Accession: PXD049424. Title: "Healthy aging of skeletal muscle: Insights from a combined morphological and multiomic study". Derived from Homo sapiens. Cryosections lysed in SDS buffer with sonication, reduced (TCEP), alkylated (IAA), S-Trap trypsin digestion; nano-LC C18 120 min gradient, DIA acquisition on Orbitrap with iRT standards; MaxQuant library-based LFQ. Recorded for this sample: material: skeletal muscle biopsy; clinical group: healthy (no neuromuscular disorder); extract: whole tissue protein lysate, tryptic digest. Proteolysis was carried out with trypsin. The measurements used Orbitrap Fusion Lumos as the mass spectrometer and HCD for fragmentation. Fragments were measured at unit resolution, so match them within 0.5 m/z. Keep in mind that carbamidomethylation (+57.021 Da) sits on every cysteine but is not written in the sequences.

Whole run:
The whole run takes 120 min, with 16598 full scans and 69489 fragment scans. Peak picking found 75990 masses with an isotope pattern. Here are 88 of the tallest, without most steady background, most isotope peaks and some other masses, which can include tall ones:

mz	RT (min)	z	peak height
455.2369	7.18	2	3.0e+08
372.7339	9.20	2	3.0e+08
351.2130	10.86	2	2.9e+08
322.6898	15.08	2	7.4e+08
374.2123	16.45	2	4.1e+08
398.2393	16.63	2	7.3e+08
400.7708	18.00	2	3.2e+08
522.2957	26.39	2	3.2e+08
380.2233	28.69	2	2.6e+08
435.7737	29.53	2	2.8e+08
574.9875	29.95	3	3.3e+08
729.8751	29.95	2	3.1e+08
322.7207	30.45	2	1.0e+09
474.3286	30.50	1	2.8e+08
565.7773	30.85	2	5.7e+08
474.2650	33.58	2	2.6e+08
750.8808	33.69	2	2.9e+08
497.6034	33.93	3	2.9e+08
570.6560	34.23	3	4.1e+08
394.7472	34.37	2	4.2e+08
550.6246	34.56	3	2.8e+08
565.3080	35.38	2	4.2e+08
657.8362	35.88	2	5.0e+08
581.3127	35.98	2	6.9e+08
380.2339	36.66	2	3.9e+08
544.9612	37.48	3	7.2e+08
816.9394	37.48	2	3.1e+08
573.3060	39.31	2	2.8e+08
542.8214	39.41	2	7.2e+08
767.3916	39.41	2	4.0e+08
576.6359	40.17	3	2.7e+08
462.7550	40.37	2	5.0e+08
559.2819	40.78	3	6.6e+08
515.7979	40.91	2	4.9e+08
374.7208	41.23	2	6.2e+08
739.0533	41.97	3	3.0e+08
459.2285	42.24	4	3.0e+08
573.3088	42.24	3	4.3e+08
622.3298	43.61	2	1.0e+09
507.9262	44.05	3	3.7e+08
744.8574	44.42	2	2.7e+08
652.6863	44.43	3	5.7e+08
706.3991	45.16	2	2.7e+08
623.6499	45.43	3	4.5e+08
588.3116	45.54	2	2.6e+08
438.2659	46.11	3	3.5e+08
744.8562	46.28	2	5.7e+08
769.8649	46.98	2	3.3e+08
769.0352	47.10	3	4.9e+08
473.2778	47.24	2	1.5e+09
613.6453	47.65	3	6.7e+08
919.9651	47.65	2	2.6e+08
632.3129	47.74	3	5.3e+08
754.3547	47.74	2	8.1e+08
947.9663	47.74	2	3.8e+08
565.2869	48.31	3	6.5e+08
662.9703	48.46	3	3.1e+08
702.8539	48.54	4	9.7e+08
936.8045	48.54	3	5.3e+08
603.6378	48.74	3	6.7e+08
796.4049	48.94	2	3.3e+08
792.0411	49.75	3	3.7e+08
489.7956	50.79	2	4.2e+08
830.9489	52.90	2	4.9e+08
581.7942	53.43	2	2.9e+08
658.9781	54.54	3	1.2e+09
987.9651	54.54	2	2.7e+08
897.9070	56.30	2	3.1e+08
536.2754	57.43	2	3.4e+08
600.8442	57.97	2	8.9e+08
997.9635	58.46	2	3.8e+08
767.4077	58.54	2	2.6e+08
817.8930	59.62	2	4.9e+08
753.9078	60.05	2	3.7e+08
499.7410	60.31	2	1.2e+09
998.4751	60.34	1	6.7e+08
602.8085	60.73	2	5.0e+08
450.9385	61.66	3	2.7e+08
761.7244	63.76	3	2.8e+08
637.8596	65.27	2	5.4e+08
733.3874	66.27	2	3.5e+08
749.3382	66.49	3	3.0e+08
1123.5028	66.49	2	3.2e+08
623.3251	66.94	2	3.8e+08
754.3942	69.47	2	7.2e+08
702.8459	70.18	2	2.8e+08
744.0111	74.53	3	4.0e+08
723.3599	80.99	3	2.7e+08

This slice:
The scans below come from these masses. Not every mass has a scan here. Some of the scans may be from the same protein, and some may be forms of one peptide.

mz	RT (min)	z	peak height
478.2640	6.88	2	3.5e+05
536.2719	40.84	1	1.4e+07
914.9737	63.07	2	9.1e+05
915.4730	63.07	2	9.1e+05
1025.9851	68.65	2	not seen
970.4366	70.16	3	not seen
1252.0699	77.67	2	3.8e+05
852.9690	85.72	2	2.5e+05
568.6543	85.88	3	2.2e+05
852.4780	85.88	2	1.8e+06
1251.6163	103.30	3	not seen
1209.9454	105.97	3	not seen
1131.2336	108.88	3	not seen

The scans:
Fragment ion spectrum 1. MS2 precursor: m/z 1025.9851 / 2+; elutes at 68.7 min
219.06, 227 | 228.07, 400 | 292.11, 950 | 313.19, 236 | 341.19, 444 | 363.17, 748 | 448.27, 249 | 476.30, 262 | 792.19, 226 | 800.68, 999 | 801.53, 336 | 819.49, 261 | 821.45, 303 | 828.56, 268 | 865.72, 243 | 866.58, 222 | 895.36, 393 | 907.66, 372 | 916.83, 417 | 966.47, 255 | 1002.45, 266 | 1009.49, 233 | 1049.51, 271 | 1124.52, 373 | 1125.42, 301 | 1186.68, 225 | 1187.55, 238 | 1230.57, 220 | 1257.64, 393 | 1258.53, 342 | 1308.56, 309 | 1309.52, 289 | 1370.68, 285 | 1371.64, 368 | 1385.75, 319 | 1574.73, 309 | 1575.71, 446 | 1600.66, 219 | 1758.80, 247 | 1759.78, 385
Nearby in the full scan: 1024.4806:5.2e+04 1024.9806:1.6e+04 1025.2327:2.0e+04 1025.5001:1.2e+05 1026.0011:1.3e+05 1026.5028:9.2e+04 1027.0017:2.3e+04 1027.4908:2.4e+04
What each peak is: [(219.06, "y2 +SI"), (1002.45, "y9"), (1230.57, "y11 +LD"), (1575.71, "y14 +SEE"), (1759.78, "y16 +AI"), (292.11, "b2 +YK"), (363.17, "b3 +A"), (476.30, "b4 +I"), (821.45, "b7 +SEE"), (1049.51, "b9 +LD"), (1186.68, "b10 +H"), (1257.64, "b11 +A"), (1370.68, "b12 +L"), (1600.66, "b14 +N[Deamidated]D"), (916.83, "b16(2+) +MT"), (448.27, "a4"), (1258.53, "b11 13C")]
Best hit: YKAISEELDHALN[Deamidated]DMTSI
Confidence: highly likely, 90%
From: Tropomyosin alpha-1 chain (TPM1, P09493) (or a close relative)

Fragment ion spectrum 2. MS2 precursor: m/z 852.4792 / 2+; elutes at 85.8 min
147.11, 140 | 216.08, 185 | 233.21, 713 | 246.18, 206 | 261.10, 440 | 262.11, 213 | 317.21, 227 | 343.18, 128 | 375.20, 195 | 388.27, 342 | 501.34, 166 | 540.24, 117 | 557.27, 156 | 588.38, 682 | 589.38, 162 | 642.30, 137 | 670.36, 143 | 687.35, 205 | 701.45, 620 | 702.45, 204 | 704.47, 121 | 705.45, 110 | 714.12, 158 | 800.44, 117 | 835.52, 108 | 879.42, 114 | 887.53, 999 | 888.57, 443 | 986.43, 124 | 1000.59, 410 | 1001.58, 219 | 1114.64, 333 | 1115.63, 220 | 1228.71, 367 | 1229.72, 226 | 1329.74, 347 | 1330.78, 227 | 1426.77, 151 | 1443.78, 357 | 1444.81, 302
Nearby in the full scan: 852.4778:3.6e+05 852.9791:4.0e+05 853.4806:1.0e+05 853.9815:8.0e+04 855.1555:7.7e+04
What each peak is: [(147.11, "y1 +K"), (246.18, "y2 +V"), (317.21, "y3 +A"), (388.27, "y4 +A"), (501.34, "y5 +L"), (588.38, "y6 +S"), (701.45, "y7 +I"), (887.53, "y8 +W"), (1000.59, "y9 +L"), (1114.64, "y10 +N"), (1228.71, "y11 +N"), (1329.74, "y12 +T"), (1443.78, "y13 +N"), (261.10, "b2 +IF"), (375.20, "b3 +N"), (704.47, "b6 +TNN"), (1426.77, "y13-17"), (687.35, "b6-17"), (800.44, "b7-17"), (986.43, "b8-17"), (233.21, "a2"), (589.38, "y6 13C"), (702.45, "y7 13C"), (888.57, "y8 13C"), (1001.58, "y9 13C"), (1115.63, "y10 13C"), (1229.72, "y11 13C"), (1330.78, "y12 13C"), (1444.81, "y13 13C")]
Best hit: IFNTNNLWISLAAVK
Confidence: almost certain, 99%
From: UTP--glucose-1-phosphate uridylyltransferase (UGP2, Q16851)

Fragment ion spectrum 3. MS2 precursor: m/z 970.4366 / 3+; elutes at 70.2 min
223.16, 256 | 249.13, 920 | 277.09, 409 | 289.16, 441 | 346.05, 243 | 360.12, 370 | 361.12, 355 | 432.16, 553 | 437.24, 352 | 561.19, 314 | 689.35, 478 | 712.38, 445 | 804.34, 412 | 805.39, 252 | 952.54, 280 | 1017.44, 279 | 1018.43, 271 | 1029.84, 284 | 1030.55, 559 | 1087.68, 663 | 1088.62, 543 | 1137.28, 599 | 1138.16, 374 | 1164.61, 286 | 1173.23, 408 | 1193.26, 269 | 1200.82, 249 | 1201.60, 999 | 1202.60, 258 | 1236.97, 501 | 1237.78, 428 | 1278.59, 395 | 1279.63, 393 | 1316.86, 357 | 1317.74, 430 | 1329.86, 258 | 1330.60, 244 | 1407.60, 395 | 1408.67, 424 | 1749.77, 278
What each peak is: [(361.12, "y3 +GER"), (432.16, "y4 +A"), (561.19, "y5 +E"), (689.35, "y6 +K"), (804.34, "y7 +D"), (1017.44, "y9 +NV"), (1164.61, "y10 +F"), (1278.59, "y11 +N"), (1407.60, "y12 +E"), (1749.77, "y15 +N[Deamidated]NL"), (1030.55, "y17(2+) +FY"), (1087.68, "y18(2+) +D"), (1137.28, "y19(2+) +V"), (1173.23, "y20(2+) +A"), (1201.60, "y21(2+) +G"), (1236.97, "y22(2+) +A"), (1316.86, "y23(2+) +C"), (277.09, "b2 +YL"), (437.24, "b3 +C"), (1193.26, "y21-17(2+)"), (249.13, "a2"), (805.39, "y7 13C"), (1279.63, "y11 13C"), (1408.67, "y12 13C")]
Best hit: YLCAGAVDFYN[Deamidated]NLENFNVDKEAGER
Confidence: less likely, 35%
Next best: YLCAGAVDFYNNLEN[Deamidated]FNVDKEAGER [less likely, 35%]; YLCAGAVDFYNN[Deamidated]LENFNVDKEAGER [less likely, 25%]
The site of the modification is ambiguous.
From: Glycogen [starch] synthase, muscle (GYS1, P13807)

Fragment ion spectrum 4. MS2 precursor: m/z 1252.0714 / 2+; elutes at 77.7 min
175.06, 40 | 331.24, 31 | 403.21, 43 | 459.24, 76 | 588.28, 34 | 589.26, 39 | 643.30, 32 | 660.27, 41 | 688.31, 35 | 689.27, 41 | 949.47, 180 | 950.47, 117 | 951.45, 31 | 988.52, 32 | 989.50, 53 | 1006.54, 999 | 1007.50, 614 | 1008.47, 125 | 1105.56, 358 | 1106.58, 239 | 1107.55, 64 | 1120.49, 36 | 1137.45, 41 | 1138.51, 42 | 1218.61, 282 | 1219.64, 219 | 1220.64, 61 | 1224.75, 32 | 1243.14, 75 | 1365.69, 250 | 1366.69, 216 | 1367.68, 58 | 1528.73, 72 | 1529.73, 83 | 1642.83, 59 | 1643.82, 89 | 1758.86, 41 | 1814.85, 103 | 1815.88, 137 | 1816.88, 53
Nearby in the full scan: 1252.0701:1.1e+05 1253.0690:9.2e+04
What each peak is: [(175.06, "y1 +R"), (331.24, "y3 +GV"), (459.24, "y4 +Q"), (588.28, "y5 +E"), (689.27, "y6 +T"), (949.47, "y8 +PY"), (1006.54, "y9 +G"), (1105.56, "y10 +V"), (1218.61, "y11 +L"), (1365.69, "y12 +F"), (1528.73, "y13 +Y"), (1643.82, "y14 +N[Deamidated]"), (1758.86, "y15 +D"), (1815.88, "y16 +G"), (688.31, "b6"), (1138.51, "b10"), (1814.85, "b16"), (988.52, "y9-18"), (989.50, "y9-17"), (1120.49, "b10-18"), (660.27, "a6"), (1243.14, "precursor-18(2+)"), (950.47, "y8 13C"), (1007.50, "y9 13C"), (1106.58, "y10 13C"), (1219.64, "y11 13C"), (1366.69, "y12 13C"), (1529.73, "y13 13C"), (1816.88, "y16 13C")]
Best hit: VTGDEWGDN[Deamidated]YFLVGPYTEQGVR
Confidence: highly likely, 90%
From: Glycogen [starch] synthase, muscle (GYS1, P13807)

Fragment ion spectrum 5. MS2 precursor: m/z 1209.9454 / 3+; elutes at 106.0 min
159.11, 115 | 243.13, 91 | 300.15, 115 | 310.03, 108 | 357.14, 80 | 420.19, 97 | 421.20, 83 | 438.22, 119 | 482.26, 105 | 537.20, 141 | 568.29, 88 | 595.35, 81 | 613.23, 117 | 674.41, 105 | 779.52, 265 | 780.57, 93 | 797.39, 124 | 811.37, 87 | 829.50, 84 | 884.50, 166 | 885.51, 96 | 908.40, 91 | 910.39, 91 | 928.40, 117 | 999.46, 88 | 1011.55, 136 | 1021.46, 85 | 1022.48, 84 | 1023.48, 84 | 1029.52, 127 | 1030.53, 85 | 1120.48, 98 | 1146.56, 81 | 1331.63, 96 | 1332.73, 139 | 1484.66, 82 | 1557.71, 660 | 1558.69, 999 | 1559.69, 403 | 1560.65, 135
What each peak is: [(310.03, "y2 +YK"), (438.22, "y3 +Q"), (537.20, "y4 +V"), (797.39, "y6 +FI"), (884.50, "y7 +S"), (999.46, "y8 +D"), (1146.56, "y9 +F"), (1331.63, "y11 +GQ"), (1557.71, "y13 +PE"), (779.52, "y13(2+)"), (300.15, "b3 +LGE"), (613.23, "b6 +LTV"), (928.40, "b9 +TDV"), (1029.52, "b10 +T"), (420.19, "y3-18"), (595.35, "b6-18"), (811.37, "b8-18"), (910.39, "b9-18"), (1011.55, "b10-18"), (159.11, "imm W"), (885.51, "y7 13C"), (1030.53, "b10 13C")]
Best hit: LGELTVTDVTPNSVGLSWTVPEGQFDSFIVQYK at M+1
Confidence: more likely than not, 70%
Next best: LGELTVTDVTPN[Deamidated]SVGLSWTVPEGQFDSFIVQYK [less likely, 10%]; LGELTVTDVTPNSVGLSWTVPEGQ[Deamidated]FDSFIVQYK [less likely, 10%]
From: Tenascin-X (TNXB, P22105)

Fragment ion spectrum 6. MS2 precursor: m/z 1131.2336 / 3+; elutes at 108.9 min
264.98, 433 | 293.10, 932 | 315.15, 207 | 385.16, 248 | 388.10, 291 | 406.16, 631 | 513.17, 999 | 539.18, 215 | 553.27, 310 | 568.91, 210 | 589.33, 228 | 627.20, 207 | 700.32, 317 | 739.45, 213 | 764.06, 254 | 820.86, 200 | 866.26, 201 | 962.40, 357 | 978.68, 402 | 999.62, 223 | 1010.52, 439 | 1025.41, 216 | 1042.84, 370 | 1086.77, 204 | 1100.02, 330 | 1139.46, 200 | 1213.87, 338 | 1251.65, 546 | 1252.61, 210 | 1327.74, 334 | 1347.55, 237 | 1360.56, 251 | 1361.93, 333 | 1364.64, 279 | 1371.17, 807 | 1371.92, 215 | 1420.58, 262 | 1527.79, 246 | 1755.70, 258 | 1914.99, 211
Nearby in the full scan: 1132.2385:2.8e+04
What each peak is: [(513.17, "y5"), (627.20, "y6 +N"), (1251.65, "y11"), (1364.64, "y12 +I"), (1527.79, "y13 +Y"), (820.86, "y14(2+) +L"), (978.68, "y17(2+) +TVD"), (1042.84, "y19(2+) +GA"), (1213.87, "y22(2+) +DNL"), (1371.17, "y25(2+) +SNI"), (1420.58, "y26(2+) +V"), (293.10, "b2 +EY"), (406.16, "b3 +I"), (553.27, "b4 +F"), (739.45, "b6 +VS"), (264.98, "a2"), (388.10, "b3-18 or y7(2+)"), (1252.61, "y11 13C")]
Best hit: EYIFVSNIDNLGATVDLYILNHLM[Oxidation]NPPN[Deamidated]GK
Confidence: highly likely, 85%
Next best: EYIFVSNIDNLGATVDLYILNH[Oxidation]LMNPPN[Deamidated]GK [less likely, 5%]
The site of the modification is ambiguous.
From: UTP--glucose-1-phosphate uridylyltransferase (UGP2, Q16851)

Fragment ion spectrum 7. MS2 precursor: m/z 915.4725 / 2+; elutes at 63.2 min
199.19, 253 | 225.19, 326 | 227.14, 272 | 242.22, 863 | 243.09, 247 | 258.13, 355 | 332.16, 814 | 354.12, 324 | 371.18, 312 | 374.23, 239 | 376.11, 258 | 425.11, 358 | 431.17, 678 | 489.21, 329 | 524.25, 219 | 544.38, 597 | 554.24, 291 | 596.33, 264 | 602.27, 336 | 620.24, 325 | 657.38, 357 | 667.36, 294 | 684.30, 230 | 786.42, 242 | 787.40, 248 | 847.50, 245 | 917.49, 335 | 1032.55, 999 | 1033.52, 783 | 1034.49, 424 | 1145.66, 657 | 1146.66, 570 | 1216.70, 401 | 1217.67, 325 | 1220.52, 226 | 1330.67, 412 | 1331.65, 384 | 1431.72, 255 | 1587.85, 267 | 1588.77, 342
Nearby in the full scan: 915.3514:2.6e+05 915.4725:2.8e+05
What each peak is: [(332.16, "y3 +NAK"), (431.17, "y4 +V"), (544.38, "y5 +I"), (657.38, "y6 +I"), (786.42, "y7 +E"), (917.49, "y8 +M"), (1032.55, "y9 +D"), (1145.66, "y10 +I"), (1216.70, "y11 +A"), (1330.67, "y12 +N"), (1587.85, "y14 +EQ"), (242.22, "b2 +LQ"), (371.18, "b3 +E"), (684.30, "b6 +QNA"), (225.19, "b2-17"), (354.12, "b3-17"), (596.33, "b5-17"), (667.36, "b6-17"), (1033.52, "y9 13C"), (1146.66, "y10 13C"), (1217.67, "y11 13C"), (1331.65, "y12 13C")]
Best hit: LQEQNAIDMEIIVNAK at M+1
Confidence: more likely than not, 75%
From: UTP--glucose-1-phosphate uridylyltransferase (UGP2, Q16851), if the peptide is right

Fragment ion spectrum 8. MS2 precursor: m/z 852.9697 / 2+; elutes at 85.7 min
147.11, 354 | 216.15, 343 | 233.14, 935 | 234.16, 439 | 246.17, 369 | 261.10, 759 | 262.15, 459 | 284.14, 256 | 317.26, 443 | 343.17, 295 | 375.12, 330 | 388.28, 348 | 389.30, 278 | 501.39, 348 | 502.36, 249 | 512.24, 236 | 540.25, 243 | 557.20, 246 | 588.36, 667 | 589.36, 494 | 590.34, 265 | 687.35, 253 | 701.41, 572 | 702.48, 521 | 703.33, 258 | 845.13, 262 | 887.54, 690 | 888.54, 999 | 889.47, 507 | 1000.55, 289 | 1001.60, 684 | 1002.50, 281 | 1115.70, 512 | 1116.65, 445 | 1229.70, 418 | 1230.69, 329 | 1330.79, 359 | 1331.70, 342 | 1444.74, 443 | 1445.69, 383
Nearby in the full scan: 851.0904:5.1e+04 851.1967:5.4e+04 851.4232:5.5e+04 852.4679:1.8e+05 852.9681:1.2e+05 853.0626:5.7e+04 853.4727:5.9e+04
Relative to scan 2, the neutral mass is about 0.98 Da heavier. Recurring here: that scan's y2, y3, y4, y5, y6, y7, y8 and y9.
What each peak is: [(147.11, "y1 +K"), (246.17, "y2 +V"), (317.26, "y3 +A"), (388.28, "y4 +A"), (501.39, "y5 +L"), (588.36, "y6 +S"), (701.41, "y7 +I"), (887.54, "y8 +W"), (1000.55, "y9 +L"), (1115.70, "y10 +N[Deamidated]"), (1229.70, "y11 +N"), (1330.79, "y12 +T"), (1444.74, "y13 +N"), (261.10, "b2 +IF"), (375.12, "b3 +N"), (590.34, "b5 +TN"), (687.35, "b6-18"), (233.14, "a2"), (1116.65, "y10 13C"), (1230.69, "y11 13C"), (1331.70, "y12 13C"), (1445.69, "y13 13C")]
Best hit: IFNTNN[Deamidated]LWISLAAVK
Confidence: more likely than not, 65%
Next best: IFNTN[Deamidated]NLWISLAAVK [less likely, 5%]
The site of the modification is ambiguous.
From: UTP--glucose-1-phosphate uridylyltransferase (UGP2, Q16851), if the peptide is right

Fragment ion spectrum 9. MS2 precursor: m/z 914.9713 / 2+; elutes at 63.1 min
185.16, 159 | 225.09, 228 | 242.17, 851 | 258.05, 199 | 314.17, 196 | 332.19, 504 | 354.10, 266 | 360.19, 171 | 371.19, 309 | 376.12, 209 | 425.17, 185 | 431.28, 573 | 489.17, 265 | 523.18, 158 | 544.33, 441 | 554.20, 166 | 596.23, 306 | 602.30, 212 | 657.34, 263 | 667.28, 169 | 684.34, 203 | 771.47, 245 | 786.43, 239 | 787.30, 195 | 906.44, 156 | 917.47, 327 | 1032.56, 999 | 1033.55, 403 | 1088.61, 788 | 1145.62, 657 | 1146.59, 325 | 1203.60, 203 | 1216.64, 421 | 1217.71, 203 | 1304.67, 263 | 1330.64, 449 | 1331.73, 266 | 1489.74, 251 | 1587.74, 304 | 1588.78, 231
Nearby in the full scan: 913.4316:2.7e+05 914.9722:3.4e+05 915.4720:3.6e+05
What each peak is: [(332.19, "y3 +NAK"), (431.28, "y4 +V"), (544.33, "y5 +I"), (657.34, "y6 +I"), (786.43, "y7 +E"), (917.47, "y8 +M"), (1032.56, "y9 +D"), (1145.62, "y10 +I"), (1216.64, "y11 +A"), (1330.64, "y12 +N"), (1587.74, "y14 +EQ"), (242.17, "b2 +LQ"), (371.19, "b3 +E"), (684.34, "b6 +QNA"), (314.17, "y3-18"), (225.09, "b2-17"), (354.10, "b3-17"), (596.23, "b5-17"), (667.28, "b6-17"), (1033.55, "y9 13C"), (1146.59, "y10 13C"), (1217.71, "y11 13C"), (1331.73, "y12 13C"), (1588.78, "y14 13C")]
Best hit: LQEQNAIDMEIIVNAK
Confidence: highly likely, 90%
From: UTP--glucose-1-phosphate uridylyltransferase (UGP2, Q16851)

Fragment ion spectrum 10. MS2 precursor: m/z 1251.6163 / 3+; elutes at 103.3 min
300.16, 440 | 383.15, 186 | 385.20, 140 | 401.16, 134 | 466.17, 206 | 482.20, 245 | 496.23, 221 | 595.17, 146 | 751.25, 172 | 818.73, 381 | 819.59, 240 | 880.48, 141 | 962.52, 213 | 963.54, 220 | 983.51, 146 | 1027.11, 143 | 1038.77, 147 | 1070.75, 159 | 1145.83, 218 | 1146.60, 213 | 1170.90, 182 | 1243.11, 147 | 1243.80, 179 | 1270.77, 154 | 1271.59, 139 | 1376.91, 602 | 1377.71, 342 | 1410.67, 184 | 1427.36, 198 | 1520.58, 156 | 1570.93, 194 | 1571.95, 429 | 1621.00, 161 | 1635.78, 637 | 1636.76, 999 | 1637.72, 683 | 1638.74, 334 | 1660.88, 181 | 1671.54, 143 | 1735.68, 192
What each peak is: [(466.17, "y3 +QYR"), (962.52, "y7"), (482.20, "y7(2+)"), (1410.67, "y11"), (1636.76, "y13 +PE"), (1735.68, "y14 +V"), (1027.11, "y16(2+) +WM"), (1070.75, "y17(2+) +S"), (1170.90, "y19(2+) +SL"), (818.73, "y20(3+) +L"), (1270.77, "y21(2+) +S"), (1376.91, "y23(2+) +PD"), (1427.36, "y24(2+) +T"), (1520.58, "y26(2+) +DA"), (1570.93, "y27(2+) +T"), (300.16, "b3 +LGE"), (496.23, "b5-18"), (983.51, "b10-18"), (385.20, "a4"), (1635.78, "b30-18(2+) or b30-17(2+)"), (1637.72, "y13 13C")]
Best hit: LGELTVTDATPDSLSLSWMVPEGQ[Deamidated]FDHFLVQYR
Confidence: about even, 60%
Next best: LGELTVTDATPDSLSLSWMVPEGQFDHFLVQ[Deamidated]YR [less likely, 15%]
The site of the modification is ambiguous.
From: Tenascin-X (TNXB, P22105), if the peptide is right

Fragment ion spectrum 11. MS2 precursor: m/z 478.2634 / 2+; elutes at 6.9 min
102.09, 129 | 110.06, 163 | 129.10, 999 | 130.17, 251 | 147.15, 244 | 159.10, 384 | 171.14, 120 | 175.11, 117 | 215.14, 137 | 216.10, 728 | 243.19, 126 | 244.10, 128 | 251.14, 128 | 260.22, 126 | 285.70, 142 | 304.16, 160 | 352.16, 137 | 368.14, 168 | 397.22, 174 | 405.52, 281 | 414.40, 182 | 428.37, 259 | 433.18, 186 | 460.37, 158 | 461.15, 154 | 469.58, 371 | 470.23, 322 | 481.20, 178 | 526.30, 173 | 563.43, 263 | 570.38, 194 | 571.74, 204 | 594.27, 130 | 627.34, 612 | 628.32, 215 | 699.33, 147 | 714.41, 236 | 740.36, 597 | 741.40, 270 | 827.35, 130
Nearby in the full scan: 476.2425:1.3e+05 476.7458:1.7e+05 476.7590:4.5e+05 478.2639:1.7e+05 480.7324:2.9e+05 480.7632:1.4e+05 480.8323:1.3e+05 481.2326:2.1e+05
What each peak is: [(147.15, "y1 +K"), (260.22, "y2 +I"), (397.22, "y3 +H"), (526.30, "y4 +E"), (627.34, "y5 +T"), (740.36, "y6 +I"), (216.10, "b2 +TN"), (129.10, "y1-18"), (243.19, "y2-17"), (469.58, "precursor-18(2+)"), (470.23, "precursor-17(2+)"), (110.06, "imm H"), (628.32, "y5 13C"), (741.40, "y6 13C")]
Best hit: TNITEHIK
Confidence: almost certain, 99%
From: Protein phosphatase 1 regulatory subunit 3A (PPP1R3A, Q16821)

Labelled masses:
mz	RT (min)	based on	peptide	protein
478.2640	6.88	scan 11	TNITEHIK	PPP1R3A
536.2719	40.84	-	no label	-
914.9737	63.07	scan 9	LQEQNAIDMEIIVNAK	UGP2
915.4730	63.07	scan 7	LQEQNAIDMEIIVNAK at M+1 (uncertain)	UGP2, if the peptide is right
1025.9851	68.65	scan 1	YKAISEELDHALN[Deamidated]DMTSI	TPM1 (or a close relative)
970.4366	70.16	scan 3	YLCAGAVDFYN[Deamidated]NLENFNVDKEAGER (site uncertain)	GYS1
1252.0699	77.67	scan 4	VTGDEWGDN[Deamidated]YFLVGPYTEQGVR	GYS1
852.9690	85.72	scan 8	IFNTNN[Deamidated]LWISLAAVK (uncertain)	UGP2, if the peptide is right
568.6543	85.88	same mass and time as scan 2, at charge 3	IFNTNNLWISLAAVK	UGP2
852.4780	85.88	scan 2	IFNTNNLWISLAAVK	UGP2
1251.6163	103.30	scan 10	LGELTVTDATPDSLSLSWMVPEGQ[Deamidated]FDHFLVQYR (uncertain)	TNXB, if the peptide is right
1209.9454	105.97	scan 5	LGELTVTDVTPNSVGLSWTVPEGQFDSFIVQYK at M+1 (modification uncertain)	TNXB
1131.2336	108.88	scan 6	EYIFVSNIDNLGATVDLYILNHLM[Oxidation]NPPN[Deamidated]GK (site uncertain)	UGP2

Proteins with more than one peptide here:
- Scans 2, 6 and 9: 3 peptides of UTP--glucose-1-phosphate uridylyltransferase (UGP2, Q16851). These scans cover residues 245-274, 326-340 and 342-357 of its 508 residues. Scans 7 and 8 may belong here too.
- Scans 3 and 4: 2 peptides of Glycogen [starch] synthase, muscle (GYS1, P13807). These scans cover residues 53-74 and 212-236 of its 737 residues.